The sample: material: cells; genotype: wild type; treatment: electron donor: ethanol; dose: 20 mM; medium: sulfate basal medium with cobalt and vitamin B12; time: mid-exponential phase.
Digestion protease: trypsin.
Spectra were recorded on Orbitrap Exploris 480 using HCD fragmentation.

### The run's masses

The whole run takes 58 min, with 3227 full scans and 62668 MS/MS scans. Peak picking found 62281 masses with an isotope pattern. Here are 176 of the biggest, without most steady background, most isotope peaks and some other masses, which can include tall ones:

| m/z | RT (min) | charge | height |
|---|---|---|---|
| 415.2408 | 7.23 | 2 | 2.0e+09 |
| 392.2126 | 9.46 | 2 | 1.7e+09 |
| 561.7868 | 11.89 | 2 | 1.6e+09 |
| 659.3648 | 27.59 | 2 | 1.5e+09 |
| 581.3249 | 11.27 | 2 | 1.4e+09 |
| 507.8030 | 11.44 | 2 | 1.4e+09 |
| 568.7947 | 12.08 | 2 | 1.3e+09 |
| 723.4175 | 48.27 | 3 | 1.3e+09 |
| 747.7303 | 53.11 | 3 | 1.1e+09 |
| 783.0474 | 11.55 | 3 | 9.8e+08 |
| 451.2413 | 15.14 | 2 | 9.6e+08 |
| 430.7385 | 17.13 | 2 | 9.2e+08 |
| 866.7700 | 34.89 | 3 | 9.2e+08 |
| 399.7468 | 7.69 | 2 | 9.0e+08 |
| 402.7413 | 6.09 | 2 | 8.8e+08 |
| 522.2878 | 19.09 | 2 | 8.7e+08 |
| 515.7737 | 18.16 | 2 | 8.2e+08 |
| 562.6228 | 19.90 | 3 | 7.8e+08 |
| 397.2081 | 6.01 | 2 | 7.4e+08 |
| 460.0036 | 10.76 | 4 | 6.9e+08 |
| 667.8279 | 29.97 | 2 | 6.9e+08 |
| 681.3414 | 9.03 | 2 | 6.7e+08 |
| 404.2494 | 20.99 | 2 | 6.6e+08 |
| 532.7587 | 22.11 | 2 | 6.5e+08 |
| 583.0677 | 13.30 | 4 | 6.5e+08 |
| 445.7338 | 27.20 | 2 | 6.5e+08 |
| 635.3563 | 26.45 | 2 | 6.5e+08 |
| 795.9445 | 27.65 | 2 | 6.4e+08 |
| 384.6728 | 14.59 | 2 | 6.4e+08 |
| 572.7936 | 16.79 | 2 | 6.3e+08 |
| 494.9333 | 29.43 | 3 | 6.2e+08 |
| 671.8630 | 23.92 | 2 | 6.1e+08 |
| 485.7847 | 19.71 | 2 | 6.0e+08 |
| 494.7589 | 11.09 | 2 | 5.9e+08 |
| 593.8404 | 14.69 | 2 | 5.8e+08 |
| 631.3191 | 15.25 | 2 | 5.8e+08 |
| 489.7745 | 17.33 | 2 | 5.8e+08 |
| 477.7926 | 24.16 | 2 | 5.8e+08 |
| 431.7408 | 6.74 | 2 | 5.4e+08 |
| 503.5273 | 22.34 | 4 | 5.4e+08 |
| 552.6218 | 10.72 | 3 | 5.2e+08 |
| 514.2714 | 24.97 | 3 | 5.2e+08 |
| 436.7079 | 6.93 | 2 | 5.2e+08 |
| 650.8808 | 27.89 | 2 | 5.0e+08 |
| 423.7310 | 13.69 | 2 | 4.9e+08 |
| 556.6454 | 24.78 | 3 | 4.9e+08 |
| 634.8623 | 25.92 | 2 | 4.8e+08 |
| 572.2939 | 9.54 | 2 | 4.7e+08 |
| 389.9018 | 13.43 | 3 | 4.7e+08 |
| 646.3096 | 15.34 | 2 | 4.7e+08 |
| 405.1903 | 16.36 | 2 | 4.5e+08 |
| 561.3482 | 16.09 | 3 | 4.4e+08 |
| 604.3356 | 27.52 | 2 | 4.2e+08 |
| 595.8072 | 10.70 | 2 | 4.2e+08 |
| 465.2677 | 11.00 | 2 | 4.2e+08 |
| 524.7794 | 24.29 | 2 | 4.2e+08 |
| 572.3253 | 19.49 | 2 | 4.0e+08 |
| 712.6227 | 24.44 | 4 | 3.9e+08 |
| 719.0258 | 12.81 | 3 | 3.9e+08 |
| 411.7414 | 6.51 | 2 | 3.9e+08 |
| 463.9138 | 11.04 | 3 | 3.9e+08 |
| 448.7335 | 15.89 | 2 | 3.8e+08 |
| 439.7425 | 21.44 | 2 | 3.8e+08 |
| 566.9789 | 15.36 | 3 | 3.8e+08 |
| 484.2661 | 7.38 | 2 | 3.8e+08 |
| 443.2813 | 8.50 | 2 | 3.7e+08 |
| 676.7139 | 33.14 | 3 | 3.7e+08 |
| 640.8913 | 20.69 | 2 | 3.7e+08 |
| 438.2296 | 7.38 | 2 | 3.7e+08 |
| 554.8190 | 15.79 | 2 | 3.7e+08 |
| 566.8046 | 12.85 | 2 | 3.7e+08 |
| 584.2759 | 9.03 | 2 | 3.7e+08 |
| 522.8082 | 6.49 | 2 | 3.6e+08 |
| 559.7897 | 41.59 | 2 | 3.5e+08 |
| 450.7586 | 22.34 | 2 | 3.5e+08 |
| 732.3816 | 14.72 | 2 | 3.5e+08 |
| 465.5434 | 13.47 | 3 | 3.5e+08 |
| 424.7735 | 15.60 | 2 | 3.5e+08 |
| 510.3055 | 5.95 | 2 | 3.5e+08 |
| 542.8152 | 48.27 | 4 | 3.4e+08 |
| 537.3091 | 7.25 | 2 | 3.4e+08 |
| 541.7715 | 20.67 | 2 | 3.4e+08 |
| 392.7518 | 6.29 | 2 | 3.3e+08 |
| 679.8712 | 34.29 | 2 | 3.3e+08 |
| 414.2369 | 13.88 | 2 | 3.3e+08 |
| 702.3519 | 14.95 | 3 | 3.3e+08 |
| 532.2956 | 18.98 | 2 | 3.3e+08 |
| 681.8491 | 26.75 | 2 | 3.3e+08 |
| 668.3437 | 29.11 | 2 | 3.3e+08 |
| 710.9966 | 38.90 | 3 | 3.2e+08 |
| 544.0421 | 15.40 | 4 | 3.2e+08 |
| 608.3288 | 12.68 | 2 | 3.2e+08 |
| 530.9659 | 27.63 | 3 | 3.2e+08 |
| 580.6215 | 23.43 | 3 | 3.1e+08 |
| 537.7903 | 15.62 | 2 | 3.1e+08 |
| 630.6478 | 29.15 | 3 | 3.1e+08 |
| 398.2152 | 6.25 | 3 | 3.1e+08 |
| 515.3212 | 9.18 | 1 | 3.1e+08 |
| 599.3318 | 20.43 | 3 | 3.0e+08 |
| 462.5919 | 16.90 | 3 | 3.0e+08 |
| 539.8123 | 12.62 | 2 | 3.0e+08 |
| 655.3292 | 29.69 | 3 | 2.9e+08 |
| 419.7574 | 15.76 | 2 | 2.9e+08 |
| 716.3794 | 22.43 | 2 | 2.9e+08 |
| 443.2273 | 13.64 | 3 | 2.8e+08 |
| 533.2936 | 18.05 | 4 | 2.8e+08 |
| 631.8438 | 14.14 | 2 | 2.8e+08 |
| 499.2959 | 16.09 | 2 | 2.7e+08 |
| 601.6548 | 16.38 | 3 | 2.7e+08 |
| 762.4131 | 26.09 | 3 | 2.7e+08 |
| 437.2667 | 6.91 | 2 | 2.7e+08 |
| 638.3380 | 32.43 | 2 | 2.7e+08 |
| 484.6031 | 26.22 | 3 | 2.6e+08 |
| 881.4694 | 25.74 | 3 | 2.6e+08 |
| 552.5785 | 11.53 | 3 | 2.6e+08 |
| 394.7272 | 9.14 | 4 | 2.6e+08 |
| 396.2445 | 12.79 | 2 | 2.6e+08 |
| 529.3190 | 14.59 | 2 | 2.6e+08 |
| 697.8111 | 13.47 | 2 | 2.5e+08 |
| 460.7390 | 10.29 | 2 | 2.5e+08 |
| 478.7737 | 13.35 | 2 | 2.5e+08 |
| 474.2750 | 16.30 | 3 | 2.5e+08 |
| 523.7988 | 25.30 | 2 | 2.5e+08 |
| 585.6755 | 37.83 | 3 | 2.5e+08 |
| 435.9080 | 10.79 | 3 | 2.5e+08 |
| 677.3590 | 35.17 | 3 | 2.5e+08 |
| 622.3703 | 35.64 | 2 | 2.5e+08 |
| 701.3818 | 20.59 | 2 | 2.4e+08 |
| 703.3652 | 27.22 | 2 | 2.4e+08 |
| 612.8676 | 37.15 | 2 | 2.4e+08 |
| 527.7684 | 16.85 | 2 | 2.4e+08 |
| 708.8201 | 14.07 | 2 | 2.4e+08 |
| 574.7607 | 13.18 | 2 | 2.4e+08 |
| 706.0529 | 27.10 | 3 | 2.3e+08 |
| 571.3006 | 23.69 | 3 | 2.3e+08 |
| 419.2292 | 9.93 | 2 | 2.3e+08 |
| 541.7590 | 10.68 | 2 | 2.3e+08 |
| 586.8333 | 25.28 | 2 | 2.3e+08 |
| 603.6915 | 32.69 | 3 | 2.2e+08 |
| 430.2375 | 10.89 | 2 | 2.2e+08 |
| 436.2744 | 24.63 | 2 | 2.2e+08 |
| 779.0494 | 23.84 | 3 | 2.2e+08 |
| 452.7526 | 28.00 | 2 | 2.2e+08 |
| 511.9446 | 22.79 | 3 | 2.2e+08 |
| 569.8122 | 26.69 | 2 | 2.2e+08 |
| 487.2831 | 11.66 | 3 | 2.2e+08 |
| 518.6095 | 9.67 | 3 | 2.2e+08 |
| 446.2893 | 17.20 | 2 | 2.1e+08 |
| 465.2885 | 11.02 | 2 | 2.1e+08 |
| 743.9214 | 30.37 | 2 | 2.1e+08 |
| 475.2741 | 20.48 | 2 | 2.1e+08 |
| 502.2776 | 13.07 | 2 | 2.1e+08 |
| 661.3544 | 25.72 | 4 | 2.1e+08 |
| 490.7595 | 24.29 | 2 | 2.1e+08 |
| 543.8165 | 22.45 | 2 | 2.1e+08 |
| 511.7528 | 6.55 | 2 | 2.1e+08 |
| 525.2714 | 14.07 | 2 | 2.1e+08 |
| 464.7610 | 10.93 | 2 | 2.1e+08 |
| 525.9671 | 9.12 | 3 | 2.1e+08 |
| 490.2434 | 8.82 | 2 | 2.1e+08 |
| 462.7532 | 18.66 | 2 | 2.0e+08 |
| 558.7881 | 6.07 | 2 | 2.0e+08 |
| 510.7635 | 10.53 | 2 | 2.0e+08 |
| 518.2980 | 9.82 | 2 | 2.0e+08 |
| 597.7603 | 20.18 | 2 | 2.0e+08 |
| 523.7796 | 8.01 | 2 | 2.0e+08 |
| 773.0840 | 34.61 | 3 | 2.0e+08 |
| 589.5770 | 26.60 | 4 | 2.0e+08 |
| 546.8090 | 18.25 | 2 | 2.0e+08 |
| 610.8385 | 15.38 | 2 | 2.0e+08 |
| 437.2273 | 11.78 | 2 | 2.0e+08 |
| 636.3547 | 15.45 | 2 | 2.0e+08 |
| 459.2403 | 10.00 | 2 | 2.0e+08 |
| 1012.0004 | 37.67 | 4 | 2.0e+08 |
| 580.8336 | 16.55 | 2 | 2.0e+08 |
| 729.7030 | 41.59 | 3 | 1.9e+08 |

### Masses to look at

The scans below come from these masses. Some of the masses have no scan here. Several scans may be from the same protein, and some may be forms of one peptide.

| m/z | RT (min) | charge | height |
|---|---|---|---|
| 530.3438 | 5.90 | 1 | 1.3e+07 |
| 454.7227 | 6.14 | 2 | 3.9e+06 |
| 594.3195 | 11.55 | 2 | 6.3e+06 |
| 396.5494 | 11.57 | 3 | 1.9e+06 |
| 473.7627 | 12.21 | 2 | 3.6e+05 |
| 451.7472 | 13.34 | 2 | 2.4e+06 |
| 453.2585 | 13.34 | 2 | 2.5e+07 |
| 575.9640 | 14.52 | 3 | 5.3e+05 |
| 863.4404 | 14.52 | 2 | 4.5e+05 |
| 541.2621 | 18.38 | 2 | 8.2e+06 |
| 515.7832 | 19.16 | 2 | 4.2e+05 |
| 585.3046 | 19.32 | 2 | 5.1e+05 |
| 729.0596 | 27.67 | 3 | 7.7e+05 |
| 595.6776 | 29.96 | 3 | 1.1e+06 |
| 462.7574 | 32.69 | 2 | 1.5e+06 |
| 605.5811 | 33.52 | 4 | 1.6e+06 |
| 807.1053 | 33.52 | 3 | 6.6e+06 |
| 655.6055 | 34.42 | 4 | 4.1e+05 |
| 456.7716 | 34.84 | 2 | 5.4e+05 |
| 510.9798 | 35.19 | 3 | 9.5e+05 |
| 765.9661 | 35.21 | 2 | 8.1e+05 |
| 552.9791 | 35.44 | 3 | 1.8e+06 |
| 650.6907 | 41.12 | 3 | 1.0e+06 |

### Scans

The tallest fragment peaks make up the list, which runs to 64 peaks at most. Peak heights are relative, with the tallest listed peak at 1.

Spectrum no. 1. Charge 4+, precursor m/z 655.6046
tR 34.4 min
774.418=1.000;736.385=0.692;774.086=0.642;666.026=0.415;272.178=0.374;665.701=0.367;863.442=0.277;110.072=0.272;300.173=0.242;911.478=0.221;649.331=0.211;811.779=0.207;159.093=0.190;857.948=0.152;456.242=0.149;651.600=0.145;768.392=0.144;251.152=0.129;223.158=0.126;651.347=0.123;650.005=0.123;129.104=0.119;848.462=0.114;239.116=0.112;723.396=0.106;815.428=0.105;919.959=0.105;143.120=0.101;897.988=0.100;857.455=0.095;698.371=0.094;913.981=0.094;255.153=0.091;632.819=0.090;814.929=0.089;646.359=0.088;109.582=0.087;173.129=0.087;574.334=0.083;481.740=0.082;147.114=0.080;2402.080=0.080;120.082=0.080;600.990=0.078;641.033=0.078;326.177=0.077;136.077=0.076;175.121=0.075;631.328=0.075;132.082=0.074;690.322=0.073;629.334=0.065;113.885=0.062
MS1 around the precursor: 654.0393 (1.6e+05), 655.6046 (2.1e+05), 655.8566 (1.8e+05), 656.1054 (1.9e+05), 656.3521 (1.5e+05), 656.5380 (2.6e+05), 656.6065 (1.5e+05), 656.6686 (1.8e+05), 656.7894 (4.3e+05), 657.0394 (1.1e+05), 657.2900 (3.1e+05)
Peaks accounted for: 774.418 -> y7 | 736.385 -> y19^3+ | 774.086 -> y20^3+ | 272.178 -> a2 | 665.701 -> y17^3+ | 863.442 -> y15^2+ | 110.072 -> imm(H) | 300.173 -> b2 | 911.478 -> y8 | 811.779 -> y21^3+ | 159.093 -> imm(W) | 456.242 -> y8^2+ | 651.600 -> precursor-17^4+ isotope | 651.347 -> precursor-17^4+ | 574.334 -> y5 | 326.177 -> int LPD | 175.121 -> y1
Call: WLLPDIRDKVASQWHEATAQVR (prob. 90%)
Protein: Acetoacetate decarboxylase (C3Y92_16395, A0A4P6HNS8, Solidesulfovibrio carbinolicus)

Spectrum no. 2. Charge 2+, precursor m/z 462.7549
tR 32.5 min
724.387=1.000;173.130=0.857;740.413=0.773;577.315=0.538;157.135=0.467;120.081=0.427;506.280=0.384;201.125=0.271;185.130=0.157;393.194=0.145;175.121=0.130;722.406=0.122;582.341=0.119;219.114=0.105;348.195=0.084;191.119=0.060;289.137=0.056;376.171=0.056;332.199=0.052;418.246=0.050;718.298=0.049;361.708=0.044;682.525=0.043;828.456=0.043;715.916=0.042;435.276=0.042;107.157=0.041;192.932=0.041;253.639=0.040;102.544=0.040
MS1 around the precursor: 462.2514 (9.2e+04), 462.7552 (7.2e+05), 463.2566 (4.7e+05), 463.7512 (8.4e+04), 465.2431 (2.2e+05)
Peaks accounted for: 724.387 -> y6 | 173.130 -> a2 | 577.315 -> y5 | 157.135 -> int AL-28 | 120.081 -> imm(F) | 506.280 -> y4 | 201.125 -> b2 | 185.130 -> int AL | 393.194 -> y3 | 175.121 -> y1 | 219.114 -> int FA | 348.195 -> b3 | 191.119 -> int FA-28 | 376.171 -> y3-17 | 332.199 -> int LFA
Call: SLFALMSR (prob. 99%)
Protein: Probable potassium transport system protein Kup (trkD, A0A4V0YRE5, Solidesulfovibrio carbinolicus)

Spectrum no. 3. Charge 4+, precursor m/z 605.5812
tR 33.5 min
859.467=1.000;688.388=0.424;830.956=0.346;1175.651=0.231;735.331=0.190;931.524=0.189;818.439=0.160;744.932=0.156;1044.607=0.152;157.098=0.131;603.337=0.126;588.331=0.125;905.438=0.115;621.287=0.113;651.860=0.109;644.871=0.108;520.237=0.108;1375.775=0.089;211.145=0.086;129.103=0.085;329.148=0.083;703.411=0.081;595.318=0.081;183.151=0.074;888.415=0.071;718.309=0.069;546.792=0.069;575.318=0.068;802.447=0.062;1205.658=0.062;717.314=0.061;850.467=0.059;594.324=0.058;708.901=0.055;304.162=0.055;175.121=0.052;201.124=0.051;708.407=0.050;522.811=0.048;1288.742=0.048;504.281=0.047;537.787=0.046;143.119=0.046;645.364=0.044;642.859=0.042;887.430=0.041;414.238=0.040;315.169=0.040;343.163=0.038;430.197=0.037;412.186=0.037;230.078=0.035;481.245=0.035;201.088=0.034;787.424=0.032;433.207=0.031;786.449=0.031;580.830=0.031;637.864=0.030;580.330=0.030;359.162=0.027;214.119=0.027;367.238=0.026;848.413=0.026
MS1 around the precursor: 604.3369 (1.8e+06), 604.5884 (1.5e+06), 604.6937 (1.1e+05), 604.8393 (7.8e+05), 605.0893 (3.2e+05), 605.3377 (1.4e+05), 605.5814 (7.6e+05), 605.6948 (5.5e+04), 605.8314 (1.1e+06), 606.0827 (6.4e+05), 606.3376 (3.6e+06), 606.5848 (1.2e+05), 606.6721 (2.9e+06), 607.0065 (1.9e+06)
Peaks accounted for: 735.331 -> y6 | 603.337 -> b11^2+ | 905.438 -> y8 | 621.287 -> y5 | 651.860 -> b12^2+ | 520.237 -> y4 | 888.415 -> y8-17 | 718.309 -> y6-17 | 546.792 -> b10^2+ | 1205.658 -> b11 | 717.314 -> y6-18 | 594.324 -> b11-18^2+ | 304.162 -> y2 | 175.121 -> y1 | 708.407 -> b13^2+ | 537.787 -> b10-18^2+ | 642.859 -> b12-18^2+ | 887.430 -> y8-18 | 481.245 -> b9-18^2+ | 201.088 -> b2 | 433.207 -> y3 | 786.449 -> b15^2+ | 359.162 -> y6-18^2+ | 367.238 -> int PLVG | 848.413 -> y7
Call: EALDKHGLDLIPLVGLNTSEER (prob. 99%)
Protein: Tryptophan synthase alpha chain (trpA, A0A4P6HPG4, Solidesulfovibrio carbinolicus)
Looks chimeric with: VGGDISIMLLDKASLER, 3+, precursor 606.34. Ions: 157.098 -> b2 | 214.119 -> b3 | 329.148 -> b4 | 504.281 -> y4 | 575.318 -> y5 | 703.411 -> y6 | 818.439 -> y7 | 931.524 -> y8 | 1044.607 -> y9 | 1175.651 -> y10 | 1288.742 -> y11 | 1375.775 -> y12

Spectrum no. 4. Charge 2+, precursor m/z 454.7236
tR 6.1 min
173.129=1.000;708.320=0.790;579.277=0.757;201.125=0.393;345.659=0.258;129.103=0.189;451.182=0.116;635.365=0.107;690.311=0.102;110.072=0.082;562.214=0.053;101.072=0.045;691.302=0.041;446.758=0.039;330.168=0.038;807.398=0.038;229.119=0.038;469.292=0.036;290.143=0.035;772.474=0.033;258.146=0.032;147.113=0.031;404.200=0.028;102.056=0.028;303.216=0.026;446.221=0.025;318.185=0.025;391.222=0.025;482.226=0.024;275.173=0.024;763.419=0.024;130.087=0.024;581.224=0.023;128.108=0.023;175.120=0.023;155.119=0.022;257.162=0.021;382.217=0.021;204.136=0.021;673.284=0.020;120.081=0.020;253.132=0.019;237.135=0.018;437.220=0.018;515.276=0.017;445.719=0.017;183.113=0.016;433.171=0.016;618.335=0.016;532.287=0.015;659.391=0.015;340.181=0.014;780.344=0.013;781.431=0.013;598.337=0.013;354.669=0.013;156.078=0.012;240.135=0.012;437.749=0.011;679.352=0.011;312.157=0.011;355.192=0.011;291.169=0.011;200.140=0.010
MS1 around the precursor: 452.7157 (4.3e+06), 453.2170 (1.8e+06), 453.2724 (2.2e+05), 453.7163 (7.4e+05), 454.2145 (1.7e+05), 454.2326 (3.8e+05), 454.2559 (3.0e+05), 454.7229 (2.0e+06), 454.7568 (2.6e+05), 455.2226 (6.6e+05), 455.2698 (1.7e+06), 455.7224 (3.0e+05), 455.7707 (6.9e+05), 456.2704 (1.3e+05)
Peaks accounted for: none made
Call: not identified

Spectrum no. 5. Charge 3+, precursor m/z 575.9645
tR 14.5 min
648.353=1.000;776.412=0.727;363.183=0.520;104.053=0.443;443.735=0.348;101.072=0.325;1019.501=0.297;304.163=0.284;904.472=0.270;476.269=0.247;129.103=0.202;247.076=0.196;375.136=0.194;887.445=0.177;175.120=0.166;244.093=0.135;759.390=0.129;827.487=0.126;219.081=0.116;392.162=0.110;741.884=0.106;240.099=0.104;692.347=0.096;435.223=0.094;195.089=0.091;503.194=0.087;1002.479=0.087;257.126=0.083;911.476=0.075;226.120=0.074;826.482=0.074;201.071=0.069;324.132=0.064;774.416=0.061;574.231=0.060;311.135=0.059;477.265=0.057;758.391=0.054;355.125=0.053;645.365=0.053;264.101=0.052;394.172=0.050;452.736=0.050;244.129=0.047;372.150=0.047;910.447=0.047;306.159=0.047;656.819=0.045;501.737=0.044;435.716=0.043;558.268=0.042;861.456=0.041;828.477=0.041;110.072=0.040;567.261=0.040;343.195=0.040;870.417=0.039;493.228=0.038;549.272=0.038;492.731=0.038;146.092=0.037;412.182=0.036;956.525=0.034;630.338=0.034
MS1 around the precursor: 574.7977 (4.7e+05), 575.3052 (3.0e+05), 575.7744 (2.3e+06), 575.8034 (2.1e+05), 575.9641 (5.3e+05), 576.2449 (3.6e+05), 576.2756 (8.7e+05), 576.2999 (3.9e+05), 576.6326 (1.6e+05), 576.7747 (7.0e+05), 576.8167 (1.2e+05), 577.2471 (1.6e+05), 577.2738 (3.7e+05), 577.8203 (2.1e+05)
Relative to scan 1, the neutral mass is about 893.52 Da lighter. Shared peaks include scan 1's y1, y7 and y8.
Peaks accounted for: 101.072 -> imm(Q) | 175.120 -> y1 | 741.884 -> y13^2+ | 692.347 -> y12^2+ | 911.476 -> y8 | 226.120 -> b2-18 | 774.416 -> y7 | 645.365 -> y6 | 244.129 -> b2 | 306.159 -> b6-18^2+ | 656.819 -> y11^2+ | 110.072 -> imm(H) | 343.195 -> b3 | 549.272 -> y9^2+
Call: DKVASQWHEATAQVR (prob. 90%)
Protein: Acetoacetate decarboxylase (C3Y92_16395, A0A4P6HNS8, Solidesulfovibrio carbinolicus)
Looks chimeric with: MDQQATIGMR, 2+, precursor 575.78. Ions: 247.076 -> b2 | 363.183 -> y3 | 375.136 -> b3 | 476.269 -> y4 | 503.194 -> b4 | 574.231 -> b5 | 648.353 -> y6 | 776.412 -> y7 | 904.472 -> y8 | 1019.501 -> y9

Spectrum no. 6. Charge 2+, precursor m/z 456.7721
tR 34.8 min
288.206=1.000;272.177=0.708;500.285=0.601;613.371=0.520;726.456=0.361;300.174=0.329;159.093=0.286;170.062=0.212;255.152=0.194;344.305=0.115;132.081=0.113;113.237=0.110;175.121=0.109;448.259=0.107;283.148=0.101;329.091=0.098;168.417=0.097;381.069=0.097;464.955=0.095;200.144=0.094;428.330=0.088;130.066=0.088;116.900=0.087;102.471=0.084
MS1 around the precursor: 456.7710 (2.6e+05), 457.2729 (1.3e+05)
Peaks accounted for: 288.206 -> y2 | 272.177 -> a2 | 500.285 -> y4 | 613.371 -> y5 | 726.456 -> y6 | 300.174 -> b2 | 159.093 -> imm(W) | 175.121 -> y1 | 448.259 -> precursor-17^2+
Call: WLLPDIR (prob. 90%)
Protein: Acetoacetate decarboxylase (C3Y92_16395, A0A4P6HNS8, Solidesulfovibrio carbinolicus)

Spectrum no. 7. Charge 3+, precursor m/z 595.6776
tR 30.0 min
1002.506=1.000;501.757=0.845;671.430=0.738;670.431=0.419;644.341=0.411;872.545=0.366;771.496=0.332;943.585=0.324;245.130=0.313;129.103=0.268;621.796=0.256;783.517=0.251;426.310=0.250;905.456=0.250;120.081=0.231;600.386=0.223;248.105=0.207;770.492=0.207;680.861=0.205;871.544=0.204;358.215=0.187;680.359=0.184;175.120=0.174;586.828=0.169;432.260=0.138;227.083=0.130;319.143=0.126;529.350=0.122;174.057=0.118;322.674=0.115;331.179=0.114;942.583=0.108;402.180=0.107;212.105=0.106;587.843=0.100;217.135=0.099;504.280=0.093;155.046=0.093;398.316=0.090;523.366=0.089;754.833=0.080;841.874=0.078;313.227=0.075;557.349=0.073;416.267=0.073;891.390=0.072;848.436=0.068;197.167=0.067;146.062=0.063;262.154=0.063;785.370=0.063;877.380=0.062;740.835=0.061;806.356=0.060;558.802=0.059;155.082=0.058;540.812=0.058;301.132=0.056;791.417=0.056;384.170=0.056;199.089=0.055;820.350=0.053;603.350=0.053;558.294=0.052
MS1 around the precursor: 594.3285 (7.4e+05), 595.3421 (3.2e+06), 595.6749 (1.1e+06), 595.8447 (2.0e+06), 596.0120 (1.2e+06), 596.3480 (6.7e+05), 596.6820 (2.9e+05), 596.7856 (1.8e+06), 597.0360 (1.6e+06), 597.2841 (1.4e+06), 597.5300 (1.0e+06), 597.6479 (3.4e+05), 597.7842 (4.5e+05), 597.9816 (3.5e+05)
Peaks accounted for: 1002.506 -> y9 | 501.757 -> y9^2+ | 670.431 -> b6 | 644.341 -> y5 | 245.130 -> int PF | 783.517 -> b7 | 426.310 -> b4 | 905.456 -> y8 | 120.081 -> imm(F) | 680.861 -> y12^2+ isotope | 358.215 -> int IPF | 680.359 -> y12^2+ | 175.120 -> y1 | 432.260 -> y3 | 322.674 -> y5^2+ | 212.105 -> int PGG | 217.135 -> int PF-28 | 398.316 -> a4 | 523.366 -> b5 | 313.227 -> b3 | 848.436 -> y7 | 155.082 -> int PG | 791.417 -> y6 | 558.294 -> y10^2+
Call: KALIPFLPGGFPDKER (prob. 99%)
Protein: Tryptophan synthase alpha chain (trpA, A0A4P6HPG4, Solidesulfovibrio carbinolicus)

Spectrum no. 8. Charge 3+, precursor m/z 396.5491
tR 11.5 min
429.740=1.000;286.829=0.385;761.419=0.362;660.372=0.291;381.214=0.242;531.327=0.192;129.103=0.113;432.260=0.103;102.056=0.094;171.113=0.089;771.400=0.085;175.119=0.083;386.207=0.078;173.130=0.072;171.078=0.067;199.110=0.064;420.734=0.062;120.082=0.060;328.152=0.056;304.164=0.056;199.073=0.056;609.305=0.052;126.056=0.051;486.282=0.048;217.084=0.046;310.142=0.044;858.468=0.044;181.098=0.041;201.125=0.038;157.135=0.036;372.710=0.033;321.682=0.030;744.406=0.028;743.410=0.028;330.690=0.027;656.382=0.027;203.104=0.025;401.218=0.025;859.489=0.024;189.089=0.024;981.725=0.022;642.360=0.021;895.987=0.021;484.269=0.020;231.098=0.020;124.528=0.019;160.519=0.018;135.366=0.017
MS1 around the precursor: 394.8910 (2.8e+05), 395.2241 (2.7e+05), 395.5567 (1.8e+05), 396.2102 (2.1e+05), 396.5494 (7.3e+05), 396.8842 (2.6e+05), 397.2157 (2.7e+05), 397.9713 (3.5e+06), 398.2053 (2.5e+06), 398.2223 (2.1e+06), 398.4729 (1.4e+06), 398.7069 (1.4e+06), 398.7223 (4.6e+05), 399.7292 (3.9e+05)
Peaks accounted for: 429.740 -> y7^2+ | 286.829 -> y7^3+ | 761.419 -> y6 | 660.372 -> y5 | 381.214 -> y6^2+ | 531.327 -> y4 | 432.260 -> y3 | 102.056 -> a1 | 171.113 -> int PT-28 | 175.119 -> y1 | 173.130 -> int SL-28 | 199.110 -> int PT | 420.734 -> y7-18^2+ | 328.152 -> int PTE | 304.164 -> y2 | 199.073 -> b2-18 | 486.282 -> y8^2+ | 217.084 -> b2 | 310.142 -> int PTE-18 | 858.468 -> y7 | 181.098 -> int PT-18 | 201.125 -> int SL | 321.682 -> y5-18^2+ | 743.410 -> y6-18 | 330.690 -> y5^2+ | 203.104 -> int TE-28 | 189.089 -> a2 | 642.360 -> y5-18 | 231.098 -> int TE
Call: ESLPTEVKER (prob. 99%)
Protein: Tryptophan synthase alpha chain (trpA, A0A4P6HPG4, Solidesulfovibrio carbinolicus)

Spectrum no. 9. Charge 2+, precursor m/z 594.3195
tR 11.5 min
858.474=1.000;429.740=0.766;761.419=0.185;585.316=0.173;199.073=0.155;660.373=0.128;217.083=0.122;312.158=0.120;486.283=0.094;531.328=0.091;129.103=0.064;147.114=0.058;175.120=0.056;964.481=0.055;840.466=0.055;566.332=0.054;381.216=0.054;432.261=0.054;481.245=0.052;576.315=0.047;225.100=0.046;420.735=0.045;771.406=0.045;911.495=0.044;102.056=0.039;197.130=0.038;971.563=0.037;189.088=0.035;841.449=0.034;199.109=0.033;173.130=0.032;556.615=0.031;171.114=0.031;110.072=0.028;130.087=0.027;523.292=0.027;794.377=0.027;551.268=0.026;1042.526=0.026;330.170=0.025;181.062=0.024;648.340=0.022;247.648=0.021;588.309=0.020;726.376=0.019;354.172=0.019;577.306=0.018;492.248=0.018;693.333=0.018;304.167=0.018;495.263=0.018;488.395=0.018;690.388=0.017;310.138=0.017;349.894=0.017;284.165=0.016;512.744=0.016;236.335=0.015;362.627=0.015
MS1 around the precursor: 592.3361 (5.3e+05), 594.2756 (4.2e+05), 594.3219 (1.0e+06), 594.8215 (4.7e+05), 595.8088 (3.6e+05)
Same neutral mass as scan 8, at another charge and at about the same time. Shared peaks include that scan's y3, y4, y5, y6, y6^2+, y7, y7^2+ and y8^2+.
Peaks accounted for: 858.474 -> y7 | 429.740 -> y7^2+ | 761.419 -> y6 | 585.316 -> precursor-18^2+ | 199.073 -> b2-18 | 660.373 -> y5 | 217.083 -> b2 | 312.158 -> b3-18 | 486.283 -> y8^2+ | 531.328 -> y4 | 175.120 -> y1 | 840.466 -> y7-18 | 381.216 -> y6^2+ | 432.261 -> y3 | 420.735 -> y7-18^2+ | 102.056 -> a1 | 971.563 -> y8 | 189.088 -> a2 | 841.449 -> y7-17 | 199.109 -> int PT | 171.114 -> int PT-28 | 330.170 -> b3 | 304.167 -> y2
Call: ESLPTEVKER (prob. 99%)
Protein: Tryptophan synthase alpha chain (trpA, A0A4P6HPG4, Solidesulfovibrio carbinolicus)

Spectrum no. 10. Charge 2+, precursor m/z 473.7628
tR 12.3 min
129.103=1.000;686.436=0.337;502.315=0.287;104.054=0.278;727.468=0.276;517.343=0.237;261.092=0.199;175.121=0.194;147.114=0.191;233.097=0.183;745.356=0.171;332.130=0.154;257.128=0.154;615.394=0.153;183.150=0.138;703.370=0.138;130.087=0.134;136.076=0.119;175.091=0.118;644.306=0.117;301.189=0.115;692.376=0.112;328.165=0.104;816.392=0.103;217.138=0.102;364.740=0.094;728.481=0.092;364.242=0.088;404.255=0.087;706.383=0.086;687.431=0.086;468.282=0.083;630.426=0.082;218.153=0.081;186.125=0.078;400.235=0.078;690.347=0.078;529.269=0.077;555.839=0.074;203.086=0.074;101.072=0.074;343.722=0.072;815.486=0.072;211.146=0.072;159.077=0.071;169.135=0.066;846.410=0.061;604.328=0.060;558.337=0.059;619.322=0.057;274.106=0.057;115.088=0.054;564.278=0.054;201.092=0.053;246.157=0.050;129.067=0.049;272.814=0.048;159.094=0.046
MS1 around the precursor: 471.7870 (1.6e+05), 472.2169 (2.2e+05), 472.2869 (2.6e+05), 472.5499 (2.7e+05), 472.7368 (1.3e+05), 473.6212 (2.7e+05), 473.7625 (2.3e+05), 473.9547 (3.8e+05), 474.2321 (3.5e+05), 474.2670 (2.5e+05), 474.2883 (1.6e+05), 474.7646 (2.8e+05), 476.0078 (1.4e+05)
Peaks accounted for: 129.103 -> y1-18 | 686.436 -> y7 | 502.315 -> y5 | 104.054 -> imm(M) | 261.092 -> b2 | 147.114 -> y1 | 233.097 -> a2 | 332.130 -> b3 | 615.394 -> y6 | 130.087 -> y1-17 | 644.306 -> b7 | 343.722 -> y7^2+ | 815.486 -> y8
Call: MEALAAGRK (prob. 99%)
Protein: Tryptophan synthase alpha chain (trpA, A0A4P6HPG4, Solidesulfovibrio carbinolicus)

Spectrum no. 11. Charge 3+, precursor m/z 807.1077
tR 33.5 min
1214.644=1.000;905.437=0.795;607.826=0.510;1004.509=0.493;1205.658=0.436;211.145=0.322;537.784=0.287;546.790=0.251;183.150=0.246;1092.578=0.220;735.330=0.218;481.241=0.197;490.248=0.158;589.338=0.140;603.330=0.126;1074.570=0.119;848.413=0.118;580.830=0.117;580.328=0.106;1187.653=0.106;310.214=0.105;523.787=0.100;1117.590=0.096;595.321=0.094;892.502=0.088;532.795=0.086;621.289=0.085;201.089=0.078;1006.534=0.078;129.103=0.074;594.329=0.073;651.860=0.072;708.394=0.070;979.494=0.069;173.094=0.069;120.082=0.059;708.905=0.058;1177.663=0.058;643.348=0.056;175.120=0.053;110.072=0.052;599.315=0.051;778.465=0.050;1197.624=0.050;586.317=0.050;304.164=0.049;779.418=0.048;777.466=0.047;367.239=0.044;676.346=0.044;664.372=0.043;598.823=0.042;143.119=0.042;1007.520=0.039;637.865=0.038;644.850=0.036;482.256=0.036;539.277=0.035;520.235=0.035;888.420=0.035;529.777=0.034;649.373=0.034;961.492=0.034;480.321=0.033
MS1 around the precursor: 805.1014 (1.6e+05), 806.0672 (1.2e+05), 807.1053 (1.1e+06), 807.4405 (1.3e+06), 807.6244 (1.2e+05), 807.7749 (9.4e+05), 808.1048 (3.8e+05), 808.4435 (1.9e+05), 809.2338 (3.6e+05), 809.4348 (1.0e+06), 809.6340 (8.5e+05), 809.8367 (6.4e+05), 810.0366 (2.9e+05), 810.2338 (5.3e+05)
Same neutral mass as scan 3, in a different charge state and at about the same time. Recurring here: scan 3's b13^2+, y1, y2, y4, y5, y6, y7 and y8.
Peaks accounted for: 1214.644 -> y11 | 905.437 -> y8 | 607.826 -> y11^2+ | 1004.509 -> y9 | 1205.658 -> b11 | 211.145 -> int IP | 537.784 -> b10-18^2+ | 546.790 -> b10^2+ | 183.150 -> int IP-28 | 1092.578 -> b10 | 735.330 -> y6 | 481.241 -> b9-18^2+ | 490.248 -> b9^2+ | 603.330 -> b11^2+ | 1074.570 -> b10-18 | 848.413 -> y7 | 1187.653 -> b11-18 | 310.214 -> int PLV | 1117.590 -> y10 | 621.289 -> y5 | 201.089 -> b2 | 594.329 -> b11-18^2+ | 651.860 -> b12^2+ | 708.394 -> b13^2+ | 979.494 -> b9 | 173.094 -> a2 | 1177.663 -> a11 | 643.348 -> b12-17^2+ | 175.120 -> y1 | 110.072 -> imm(H) | 599.315 -> y11-17^2+ | 1197.624 -> y11-17 | 304.164 -> y2 | 367.239 -> int PLVG | 676.346 -> b6-18 | 664.372 -> y12^2+ | 598.823 -> y11-18^2+ | 539.277 -> b5-18 | 520.235 -> y4 | 888.420 -> y8-17 | 961.492 -> b9-18 | 480.321 -> int PLVGL
Call: EALDKHGLDLIPLVGLNTSEER (prob. 99%)
Protein: Tryptophan synthase alpha chain (trpA, A0A4P6HPG4, Solidesulfovibrio carbinolicus)

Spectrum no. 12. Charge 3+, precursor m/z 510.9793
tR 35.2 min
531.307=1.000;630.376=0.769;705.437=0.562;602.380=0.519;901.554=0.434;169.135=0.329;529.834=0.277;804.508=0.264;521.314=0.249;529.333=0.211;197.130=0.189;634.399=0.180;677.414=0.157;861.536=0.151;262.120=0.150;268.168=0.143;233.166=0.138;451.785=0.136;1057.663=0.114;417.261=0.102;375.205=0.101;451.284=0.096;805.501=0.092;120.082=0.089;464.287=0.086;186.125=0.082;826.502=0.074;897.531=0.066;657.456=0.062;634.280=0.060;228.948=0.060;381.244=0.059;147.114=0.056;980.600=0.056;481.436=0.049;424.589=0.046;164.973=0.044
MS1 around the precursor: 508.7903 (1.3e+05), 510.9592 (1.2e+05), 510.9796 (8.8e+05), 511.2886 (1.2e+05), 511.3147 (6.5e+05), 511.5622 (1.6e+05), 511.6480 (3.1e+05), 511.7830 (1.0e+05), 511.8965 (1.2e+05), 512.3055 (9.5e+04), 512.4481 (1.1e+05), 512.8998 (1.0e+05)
Peaks accounted for: 531.307 -> b4 | 630.376 -> b5 | 705.437 -> y7 | 602.380 -> a5 | 901.554 -> y9 | 169.135 -> int VP-28 | 804.508 -> y8 | 521.314 -> y5 | 197.130 -> int VP | 634.399 -> y6 | 262.120 -> int FN | 268.168 -> int PVA | 417.261 -> b3 | 375.205 -> int IFN | 451.284 -> y9^2+ | 120.082 -> imm(F) | 464.287 -> y4 | 826.502 -> b7 | 897.531 -> b8 | 147.114 -> y1
Call: RIFNVPVALGFGIK (prob. 99%)
Protein: Tryptophan synthase alpha chain (trpA, A0A4P6HPG4, Solidesulfovibrio carbinolicus)

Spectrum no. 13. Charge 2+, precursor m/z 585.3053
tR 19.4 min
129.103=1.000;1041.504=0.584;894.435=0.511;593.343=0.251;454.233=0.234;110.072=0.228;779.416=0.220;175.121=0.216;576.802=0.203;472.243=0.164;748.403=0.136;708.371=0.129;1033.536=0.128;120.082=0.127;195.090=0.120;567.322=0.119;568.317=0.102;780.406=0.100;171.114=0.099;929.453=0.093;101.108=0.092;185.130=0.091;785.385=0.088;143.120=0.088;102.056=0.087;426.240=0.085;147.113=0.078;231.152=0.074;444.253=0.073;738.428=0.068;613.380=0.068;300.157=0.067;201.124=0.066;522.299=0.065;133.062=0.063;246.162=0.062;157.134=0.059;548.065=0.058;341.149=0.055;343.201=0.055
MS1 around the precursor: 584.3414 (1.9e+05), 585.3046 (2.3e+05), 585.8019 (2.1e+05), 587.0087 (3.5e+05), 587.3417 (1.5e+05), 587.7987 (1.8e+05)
Peaks accounted for: 1041.504 -> y9 | 894.435 -> y8 | 593.343 -> y5 | 779.416 -> y7 | 175.121 -> y1 | 708.371 -> y6 | 120.082 -> imm(F) | 101.108 -> a1
Call: KFDADAYIAR (prob. 99%)
Protein: Deoxyribodipyrimidine photo-lyase (C3Y92_17630, A0A4P6HPD4, Solidesulfovibrio carbinolicus)

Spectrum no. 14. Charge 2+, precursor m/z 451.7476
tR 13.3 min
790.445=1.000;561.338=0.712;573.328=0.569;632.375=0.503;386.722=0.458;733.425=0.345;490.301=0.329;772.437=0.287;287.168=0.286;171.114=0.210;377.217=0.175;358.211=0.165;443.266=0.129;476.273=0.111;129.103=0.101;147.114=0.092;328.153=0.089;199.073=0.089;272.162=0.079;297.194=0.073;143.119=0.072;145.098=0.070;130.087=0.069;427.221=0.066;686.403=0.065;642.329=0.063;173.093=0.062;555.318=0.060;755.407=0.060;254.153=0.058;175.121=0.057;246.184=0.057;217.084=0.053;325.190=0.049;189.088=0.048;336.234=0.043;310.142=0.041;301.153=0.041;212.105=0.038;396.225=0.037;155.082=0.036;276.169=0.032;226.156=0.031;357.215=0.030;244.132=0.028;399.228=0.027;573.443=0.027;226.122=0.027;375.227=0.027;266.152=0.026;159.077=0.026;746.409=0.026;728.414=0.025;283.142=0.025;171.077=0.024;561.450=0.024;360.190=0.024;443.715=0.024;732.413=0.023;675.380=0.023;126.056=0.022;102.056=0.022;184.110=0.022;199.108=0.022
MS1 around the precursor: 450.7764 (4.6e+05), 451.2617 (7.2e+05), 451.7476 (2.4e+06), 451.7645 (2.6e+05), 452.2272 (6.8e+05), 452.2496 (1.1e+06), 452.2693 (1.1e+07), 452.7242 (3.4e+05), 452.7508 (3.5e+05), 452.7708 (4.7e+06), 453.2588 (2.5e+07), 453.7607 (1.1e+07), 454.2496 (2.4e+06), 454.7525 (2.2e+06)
Compared with scan 9, this peptide measures about 285.14 Da lighter. Shared peaks include scan 9's b2. Shifted by that mass: scan 9's y3 to 147.114 (y1 here), y4 to 246.184 (y2 here), y5 to 375.227 (y3 here), y6 to 476.273 (y4 here), y7 to 573.328 (y5 here).
Peaks accounted for: 573.328 -> y5 | 287.168 -> y5^2+ | 476.273 -> y4 | 129.103 -> y1-18 | 147.114 -> y1 | 328.153 -> int PTE | 199.073 -> b2-18 | 130.087 -> y1-17 | 427.221 -> b4 | 686.403 -> y6 | 555.318 -> y5-18 | 246.184 -> y2 | 217.084 -> b2 | 189.088 -> a2 | 310.142 -> int PTE-18 | 357.215 -> y3-18 | 399.228 -> a4 | 375.227 -> y3 | 102.056 -> a1
Call: ESLPTEVK (prob. 99%)
Protein: Tryptophan synthase alpha chain (trpA, A0A4P6HPG4, Solidesulfovibrio carbinolicus)
Looks chimeric with: IGTAALTTR, 2+, precursor 452.27. Ions: 171.114 -> b2 | 175.121 -> y1 | 272.162 -> b3 | 276.169 -> y2 | 377.217 -> y3 | 490.301 -> y4 | 561.338 -> y5 | 632.375 -> y6 | 733.425 -> y7 | 790.445 -> y8

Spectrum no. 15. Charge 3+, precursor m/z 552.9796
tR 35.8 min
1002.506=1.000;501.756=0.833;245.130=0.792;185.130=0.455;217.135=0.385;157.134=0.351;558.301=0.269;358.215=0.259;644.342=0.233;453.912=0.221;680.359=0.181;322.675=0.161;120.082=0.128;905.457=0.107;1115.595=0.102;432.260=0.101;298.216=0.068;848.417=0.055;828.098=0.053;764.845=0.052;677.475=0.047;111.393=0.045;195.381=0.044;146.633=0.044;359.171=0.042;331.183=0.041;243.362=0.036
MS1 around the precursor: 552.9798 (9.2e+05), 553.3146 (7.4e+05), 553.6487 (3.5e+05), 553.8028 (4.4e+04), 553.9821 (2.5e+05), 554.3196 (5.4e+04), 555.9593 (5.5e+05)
Relative to scan 7, this peptide measures about 128.09 Da lighter. The peaks in common include scan 7's y3, y5, y5^2+, y8, y9, y9^2+, y10^2+ and y12^2+. Moved by the same mass: scan 7's b3 to 185.130 (b2 here), b4 to 298.216 (b3 here).
Peaks accounted for: 1002.506 -> y9 | 501.756 -> y9^2+ | 245.130 -> int PF | 185.130 -> b2 | 217.135 -> int PF-28 | 157.134 -> a2 | 558.301 -> y10^2+ | 358.215 -> int IPF | 644.342 -> y5 | 453.912 -> y12^3+ | 680.359 -> y12^2+ | 322.675 -> y5^2+ | 120.082 -> imm(F) | 905.457 -> y8 | 1115.595 -> y10 | 432.260 -> y3 | 298.216 -> b3
Call: ALIPFLPGGFPDKER (prob. 99%)
Protein: Tryptophan synthase alpha chain (trpA, A0A4P6HPG4, Solidesulfovibrio carbinolicus)

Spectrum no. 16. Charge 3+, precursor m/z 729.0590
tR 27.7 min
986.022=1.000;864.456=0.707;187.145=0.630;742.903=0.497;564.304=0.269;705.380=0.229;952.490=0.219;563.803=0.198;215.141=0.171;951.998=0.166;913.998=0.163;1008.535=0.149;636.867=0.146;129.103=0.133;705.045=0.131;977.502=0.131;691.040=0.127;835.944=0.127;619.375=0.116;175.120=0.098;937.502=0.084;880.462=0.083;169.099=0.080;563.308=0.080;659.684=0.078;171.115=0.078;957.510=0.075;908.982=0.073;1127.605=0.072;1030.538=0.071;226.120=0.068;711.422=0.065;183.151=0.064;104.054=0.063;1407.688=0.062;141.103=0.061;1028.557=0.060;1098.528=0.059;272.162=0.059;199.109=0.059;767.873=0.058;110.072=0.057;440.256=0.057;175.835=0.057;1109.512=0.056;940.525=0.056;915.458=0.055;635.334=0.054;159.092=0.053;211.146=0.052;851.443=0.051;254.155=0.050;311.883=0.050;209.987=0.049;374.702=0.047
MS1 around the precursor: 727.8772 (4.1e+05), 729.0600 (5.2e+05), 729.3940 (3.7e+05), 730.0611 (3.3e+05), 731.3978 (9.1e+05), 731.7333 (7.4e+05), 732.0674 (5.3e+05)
Peaks accounted for: 986.022 -> y18^2+ | 864.456 -> y15^2+ | 187.145 -> a2 | 742.903 -> y13^2+ | 215.141 -> b2 | 913.998 -> y16^2+ | 1008.535 -> b10-18 | 636.867 -> y11^2+ | 977.502 -> y18-17^2+ | 835.944 -> y14^2+ | 619.375 -> y5 | 175.120 -> y1 | 171.115 -> int IG | 957.510 -> y17^2+ | 272.162 -> b3 | 110.072 -> imm(H) | 440.256 -> b5-18 | 159.092 -> imm(W) | 254.155 -> b3-18
Call: TIGSVGWPDLTRPGEPPHLR (prob. 99%)
Protein: Acetoacetate decarboxylase (C3Y92_16395, A0A4P6HNS8, Solidesulfovibrio carbinolicus)

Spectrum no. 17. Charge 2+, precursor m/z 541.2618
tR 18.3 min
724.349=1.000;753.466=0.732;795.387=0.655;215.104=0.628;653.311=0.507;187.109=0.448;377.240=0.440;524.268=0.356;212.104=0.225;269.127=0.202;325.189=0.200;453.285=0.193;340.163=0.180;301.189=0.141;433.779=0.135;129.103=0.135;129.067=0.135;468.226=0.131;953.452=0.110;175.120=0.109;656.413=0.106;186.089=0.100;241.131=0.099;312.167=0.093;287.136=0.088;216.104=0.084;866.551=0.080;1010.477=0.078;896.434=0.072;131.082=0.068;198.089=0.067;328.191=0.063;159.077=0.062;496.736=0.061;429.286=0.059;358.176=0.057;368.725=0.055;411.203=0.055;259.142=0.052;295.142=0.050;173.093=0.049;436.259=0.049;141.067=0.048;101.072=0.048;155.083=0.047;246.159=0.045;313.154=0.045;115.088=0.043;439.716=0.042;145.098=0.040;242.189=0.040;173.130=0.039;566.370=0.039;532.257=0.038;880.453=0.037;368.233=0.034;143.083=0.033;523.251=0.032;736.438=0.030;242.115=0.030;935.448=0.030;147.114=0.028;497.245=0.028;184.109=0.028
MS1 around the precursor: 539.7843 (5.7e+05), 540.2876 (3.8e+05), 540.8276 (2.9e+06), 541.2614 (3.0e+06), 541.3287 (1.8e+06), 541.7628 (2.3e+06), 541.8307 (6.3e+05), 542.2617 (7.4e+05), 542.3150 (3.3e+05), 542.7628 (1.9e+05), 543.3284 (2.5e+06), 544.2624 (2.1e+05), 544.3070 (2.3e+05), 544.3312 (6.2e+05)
Peaks accounted for: 724.349 -> y6 | 795.387 -> y7 | 653.311 -> y5 | 524.268 -> y4 | 269.127 -> b4-18 | 340.163 -> b5-18 | 129.067 -> b2 | 468.226 -> y9-18^2+ | 953.452 -> y9 | 175.120 -> y1 | 186.089 -> b3 | 287.136 -> b4 | 1010.477 -> y10 | 896.434 -> y8 | 131.082 -> int GT-28 | 159.077 -> int GT | 496.736 -> y10-18^2+ | 358.176 -> b5 | 411.203 -> b6-18 | 259.142 -> a4 | 173.093 -> int TA | 141.067 -> int GT-18 | 101.072 -> a2 | 155.083 -> int TA-18 | 246.159 -> y2 | 115.088 -> int AA-28 | 439.716 -> y8-18^2+ | 145.098 -> int TA-28 | 532.257 -> precursor-18^2+ | 143.083 -> int AA | 935.448 -> y9-18
Call: AGGTAAEFMAR (prob. 99%)
Protein: Tryptophan synthase alpha chain (trpA, A0A4P6HPG4, Solidesulfovibrio carbinolicus)
Looks chimeric with: DVLPNLKPGK, 2+, precursor 540.83. Ions: 147.114 -> y1 | 215.104 -> b2 | 301.189 -> y3 | 328.191 -> b3 | 429.286 -> y4 | 656.413 -> y6 | 753.466 -> y7 | 866.551 -> y8

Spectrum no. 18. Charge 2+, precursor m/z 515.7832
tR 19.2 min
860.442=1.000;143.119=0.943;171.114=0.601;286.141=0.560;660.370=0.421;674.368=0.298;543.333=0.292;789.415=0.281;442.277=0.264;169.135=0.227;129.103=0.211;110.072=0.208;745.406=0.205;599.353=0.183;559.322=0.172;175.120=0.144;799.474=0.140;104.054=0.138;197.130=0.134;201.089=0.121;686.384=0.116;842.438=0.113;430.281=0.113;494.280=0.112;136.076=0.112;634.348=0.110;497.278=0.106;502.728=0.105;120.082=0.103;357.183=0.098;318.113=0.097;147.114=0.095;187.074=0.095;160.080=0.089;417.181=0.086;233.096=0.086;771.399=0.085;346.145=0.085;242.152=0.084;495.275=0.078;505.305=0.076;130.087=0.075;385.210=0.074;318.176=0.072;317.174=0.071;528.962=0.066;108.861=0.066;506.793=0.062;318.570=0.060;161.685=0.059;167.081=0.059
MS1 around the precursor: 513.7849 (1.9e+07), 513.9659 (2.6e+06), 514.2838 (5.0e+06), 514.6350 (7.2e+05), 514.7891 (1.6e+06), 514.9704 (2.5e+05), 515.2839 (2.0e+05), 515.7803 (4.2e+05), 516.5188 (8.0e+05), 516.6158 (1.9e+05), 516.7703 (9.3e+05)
Peaks accounted for: 143.119 -> a2 | 171.114 -> b2 | 660.370 -> y6 | 789.415 -> y7 | 559.322 -> y5 | 175.120 -> y1 | 201.089 -> int AE | 842.438 -> y8-18 | 430.281 -> y4 | 771.399 -> y7-18 | 242.152 -> b3 | 385.210 -> int EAAL
Call: GLAETEAALR (prob. 99%)
Protein: Deoxyribodipyrimidine photo-lyase (C3Y92_17630, A0A4P6HPD4, Solidesulfovibrio carbinolicus)
Looks chimeric with: AVDAMTPIGR, 2+, precursor 515.78. Ions: 286.141 -> b3 | 442.277 -> y4 | 674.368 -> y6 | 745.406 -> y7

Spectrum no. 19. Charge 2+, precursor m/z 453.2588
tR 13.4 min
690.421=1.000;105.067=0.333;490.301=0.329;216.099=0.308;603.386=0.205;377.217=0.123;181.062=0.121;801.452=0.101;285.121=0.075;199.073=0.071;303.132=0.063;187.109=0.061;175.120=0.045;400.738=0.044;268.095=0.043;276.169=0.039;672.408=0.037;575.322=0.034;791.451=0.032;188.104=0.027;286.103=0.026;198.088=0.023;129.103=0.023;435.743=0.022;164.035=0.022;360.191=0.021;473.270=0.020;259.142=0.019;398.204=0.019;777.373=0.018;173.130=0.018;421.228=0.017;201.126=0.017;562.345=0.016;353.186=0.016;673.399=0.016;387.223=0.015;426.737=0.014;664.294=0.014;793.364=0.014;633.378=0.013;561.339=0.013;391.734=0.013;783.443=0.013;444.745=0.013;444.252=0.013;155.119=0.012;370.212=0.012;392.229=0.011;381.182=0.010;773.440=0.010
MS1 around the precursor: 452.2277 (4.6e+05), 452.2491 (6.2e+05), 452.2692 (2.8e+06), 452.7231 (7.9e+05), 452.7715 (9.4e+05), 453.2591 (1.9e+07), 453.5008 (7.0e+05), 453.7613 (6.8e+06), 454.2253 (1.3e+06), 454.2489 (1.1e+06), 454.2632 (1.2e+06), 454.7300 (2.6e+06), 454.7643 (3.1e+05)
Peaks accounted for: 690.421 -> y6 | 490.301 -> y4 | 216.099 -> b2 | 603.386 -> y5 | 377.217 -> y3 | 801.452 -> y7-17 | 285.121 -> b3-18 | 199.073 -> b2-17 | 303.132 -> b3 | 175.120 -> y1 | 400.738 -> y7-18^2+ | 276.169 -> y2 | 672.408 -> y6-18 | 188.104 -> a2 | 286.103 -> b3-17 | 198.088 -> b2-18 | 360.191 -> y3-17 | 473.270 -> y4-17 | 259.142 -> y2-17 | 398.204 -> b4-18 | 173.130 -> int SI-28 | 201.126 -> int SI | 444.745 -> precursor-17^2+ | 444.252 -> precursor-18^2+
Call: SQSILTTR (prob. 99%)
Protein: Tryptophan synthase alpha chain (trpA, A0A4P6HPG4, Solidesulfovibrio carbinolicus)

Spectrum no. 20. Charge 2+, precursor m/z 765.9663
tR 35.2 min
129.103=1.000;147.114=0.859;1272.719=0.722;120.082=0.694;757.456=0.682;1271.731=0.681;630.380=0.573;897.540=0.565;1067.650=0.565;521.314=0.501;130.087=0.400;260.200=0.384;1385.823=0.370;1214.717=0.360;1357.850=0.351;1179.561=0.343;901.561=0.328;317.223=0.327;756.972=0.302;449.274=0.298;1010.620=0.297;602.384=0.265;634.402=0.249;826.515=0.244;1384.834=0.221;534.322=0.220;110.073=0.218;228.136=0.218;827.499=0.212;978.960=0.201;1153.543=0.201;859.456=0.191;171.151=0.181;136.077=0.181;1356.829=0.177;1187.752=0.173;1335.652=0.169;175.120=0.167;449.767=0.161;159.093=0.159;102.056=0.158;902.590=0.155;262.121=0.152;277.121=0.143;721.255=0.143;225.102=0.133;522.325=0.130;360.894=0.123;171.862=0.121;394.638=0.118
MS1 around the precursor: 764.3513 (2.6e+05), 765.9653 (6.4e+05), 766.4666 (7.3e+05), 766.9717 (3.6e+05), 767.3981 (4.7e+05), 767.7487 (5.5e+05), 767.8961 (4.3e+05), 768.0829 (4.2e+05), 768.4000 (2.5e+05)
Same neutral mass as scan 12, at another charge and at about the same time. The peaks in common include that scan's b5, b8, y1, y5, y6 and y9.
Peaks accounted for: 129.103 -> y1-18 | 147.114 -> y1 | 120.082 -> imm(F) | 757.456 -> precursor-17^2+ | 1271.731 -> b12 | 630.380 -> b5 | 897.540 -> b8 | 1067.650 -> b10 | 521.314 -> y5 | 130.087 -> y1-17 | 260.200 -> y2 | 1214.717 -> b11 | 901.561 -> y9 | 317.223 -> y3 | 756.972 -> precursor-18^2+ | 449.274 -> b8^2+ | 1010.620 -> b9 | 602.384 -> a5 | 634.402 -> y6 | 1384.834 -> b13 | 534.322 -> b10^2+ | 1356.829 -> a13 | 262.121 -> int FN
Call: RIFNVPVALGFGIK (prob. 99%)
Protein: Tryptophan synthase alpha chain (trpA, A0A4P6HPG4, Solidesulfovibrio carbinolicus)

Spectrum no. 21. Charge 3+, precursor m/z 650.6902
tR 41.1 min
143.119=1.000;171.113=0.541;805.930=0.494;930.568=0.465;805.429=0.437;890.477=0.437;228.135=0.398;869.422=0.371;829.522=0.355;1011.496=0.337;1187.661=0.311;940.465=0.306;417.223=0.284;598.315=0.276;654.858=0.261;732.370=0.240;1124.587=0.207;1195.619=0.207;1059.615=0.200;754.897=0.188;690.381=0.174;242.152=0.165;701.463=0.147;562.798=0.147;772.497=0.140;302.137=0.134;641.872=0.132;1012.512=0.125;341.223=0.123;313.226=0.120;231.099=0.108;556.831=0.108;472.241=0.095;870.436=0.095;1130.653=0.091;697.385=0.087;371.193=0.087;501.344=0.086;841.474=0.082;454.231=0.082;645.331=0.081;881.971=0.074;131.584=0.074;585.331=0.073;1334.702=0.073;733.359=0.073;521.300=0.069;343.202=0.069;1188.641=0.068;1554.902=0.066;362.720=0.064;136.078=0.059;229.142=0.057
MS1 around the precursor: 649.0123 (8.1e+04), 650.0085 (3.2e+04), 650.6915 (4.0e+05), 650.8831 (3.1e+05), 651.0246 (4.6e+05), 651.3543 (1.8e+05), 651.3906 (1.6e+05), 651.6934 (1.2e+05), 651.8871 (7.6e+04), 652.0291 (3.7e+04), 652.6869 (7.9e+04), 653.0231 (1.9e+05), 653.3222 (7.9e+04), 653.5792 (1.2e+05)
Peaks accounted for: 143.119 -> a2 | 171.113 -> b2 | 805.930 -> y16^2+ isotope | 805.429 -> y16^2+ | 890.477 -> y18^2+ | 228.135 -> b3 | 869.422 -> y8 | 1011.496 -> y10 | 940.465 -> y9 | 417.223 -> y4 | 598.315 -> y12^2+ | 654.858 -> y13^2+ | 732.370 -> y7 | 1124.587 -> y11 | 1195.619 -> y12 | 754.897 -> y15^2+ | 690.381 -> y14^2+ | 562.798 -> y11^2+ | 302.137 -> int TEA | 341.223 -> b4 | 313.226 -> a4 | 231.099 -> int TE | 645.331 -> y6 | 881.971 -> y18-17^2+
Call: AVGLTEALALAAHSLDGQGR (prob. 99%)
Protein: Histidine kinase (C3Y92_02650, A0A4P6HI61, Solidesulfovibrio carbinolicus)
Looks chimeric with: IGAETGASILLGAK, 2+, precursor 650.88. Ions: 242.152 -> b3 | 371.193 -> b4 | 472.241 -> b5 | 501.344 -> y5 | 701.463 -> y7 | 772.497 -> y8 | 829.522 -> y9 | 930.568 -> y10 | 1059.615 -> y11 | 1130.653 -> y12

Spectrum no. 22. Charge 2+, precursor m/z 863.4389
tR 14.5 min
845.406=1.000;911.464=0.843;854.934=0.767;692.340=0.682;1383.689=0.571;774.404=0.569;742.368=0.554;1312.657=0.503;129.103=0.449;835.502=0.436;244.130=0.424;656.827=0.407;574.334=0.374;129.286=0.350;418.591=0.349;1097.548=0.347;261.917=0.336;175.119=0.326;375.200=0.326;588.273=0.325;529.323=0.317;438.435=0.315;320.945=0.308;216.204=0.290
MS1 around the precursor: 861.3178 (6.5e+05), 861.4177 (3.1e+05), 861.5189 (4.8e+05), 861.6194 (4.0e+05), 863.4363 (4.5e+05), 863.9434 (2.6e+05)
The same neutral mass as scan 5, in a different charge state and at about the same time. Recurring here: that scan's b2, y1, y7, y8, y11^2+ and y12^2+.
Peaks accounted for: 911.464 -> y8 | 854.934 -> precursor-17^2+ | 692.340 -> y12^2+ | 1383.689 -> y12 | 774.404 -> y7 | 1312.657 -> y11 | 244.130 -> b2 | 656.827 -> y11^2+ | 574.334 -> y5 | 1097.548 -> y9 | 175.119 -> y1
Call: DKVASQWHEATAQVR (prob. 99%)
Protein: Acetoacetate decarboxylase (C3Y92_16395, A0A4P6HNS8, Solidesulfovibrio carbinolicus)

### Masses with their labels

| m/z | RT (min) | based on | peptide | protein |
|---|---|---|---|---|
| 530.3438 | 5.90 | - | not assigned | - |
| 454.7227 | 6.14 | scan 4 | not assigned | - |
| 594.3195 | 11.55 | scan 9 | ESLPTEVKER | trpA |
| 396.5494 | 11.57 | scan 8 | ESLPTEVKER | trpA |
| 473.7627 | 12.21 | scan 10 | MEALAAGRK | trpA |
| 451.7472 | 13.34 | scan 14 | ESLPTEVK | trpA |
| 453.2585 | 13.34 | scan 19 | SQSILTTR | trpA |
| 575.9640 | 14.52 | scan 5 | DKVASQWHEATAQVR | Acetoacetate decarboxylase (A0A4P6HNS8) |
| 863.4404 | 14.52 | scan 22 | DKVASQWHEATAQVR | Acetoacetate decarboxylase (A0A4P6HNS8) |
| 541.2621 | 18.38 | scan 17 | AGGTAAEFMAR | trpA |
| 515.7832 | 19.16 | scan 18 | GLAETEAALR | Deoxyribodipyrimidine photo-lyase (A0A4P6HPD4) |
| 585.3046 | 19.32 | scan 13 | KFDADAYIAR | Deoxyribodipyrimidine photo-lyase (A0A4P6HPD4) |
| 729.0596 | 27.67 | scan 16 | TIGSVGWPDLTRPGEPPHLR | Acetoacetate decarboxylase (A0A4P6HNS8) |
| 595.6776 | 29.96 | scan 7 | KALIPFLPGGFPDKER | trpA |
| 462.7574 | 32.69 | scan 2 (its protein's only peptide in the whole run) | SLFALMSR | trkD (rests on one peptide) |
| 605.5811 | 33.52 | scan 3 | EALDKHGLDLIPLVGLNTSEER | trpA |
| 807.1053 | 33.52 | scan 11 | EALDKHGLDLIPLVGLNTSEER | trpA |
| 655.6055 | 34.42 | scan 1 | WLLPDIRDKVASQWHEATAQVR | Acetoacetate decarboxylase (A0A4P6HNS8) |
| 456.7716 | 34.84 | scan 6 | WLLPDIR | Acetoacetate decarboxylase (A0A4P6HNS8) |
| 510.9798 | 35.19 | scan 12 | RIFNVPVALGFGIK | trpA |
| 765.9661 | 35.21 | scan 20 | RIFNVPVALGFGIK | trpA |
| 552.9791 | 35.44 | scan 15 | ALIPFLPGGFPDKER | trpA |
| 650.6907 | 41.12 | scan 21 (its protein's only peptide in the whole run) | AVGLTEALALAAHSLDGQGR | Histidine kinase (A0A4P6HI61) (rests on one peptide) |

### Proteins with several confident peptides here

- Scans 1, 5, 6, 16 and 22: 4 peptides of Acetoacetate decarboxylase (C3Y92_16395, A0A4P6HNS8, Solidesulfovibrio carbinolicus). These scans cover residues 184-225 of its 262 residues.
- Scans 3, 7, 8, 9, 10, 11, 12, 14, 15, 17, 19 and 20: 9 peptides of Tryptophan synthase alpha chain (trpA, A0A4P6HPG4, Solidesulfovibrio carbinolicus). These scans cover residues 2-9, 11-34, 142-163, 188-197, 203-216 and 243-253 of its 256 residues.
- Scans 13 and 18: 2 peptides of Deoxyribodipyrimidine photo-lyase (C3Y92_17630, A0A4P6HPD4, Solidesulfovibrio carbinolicus). These scans cover residues 75-84 and 438-447 of its 449 residues.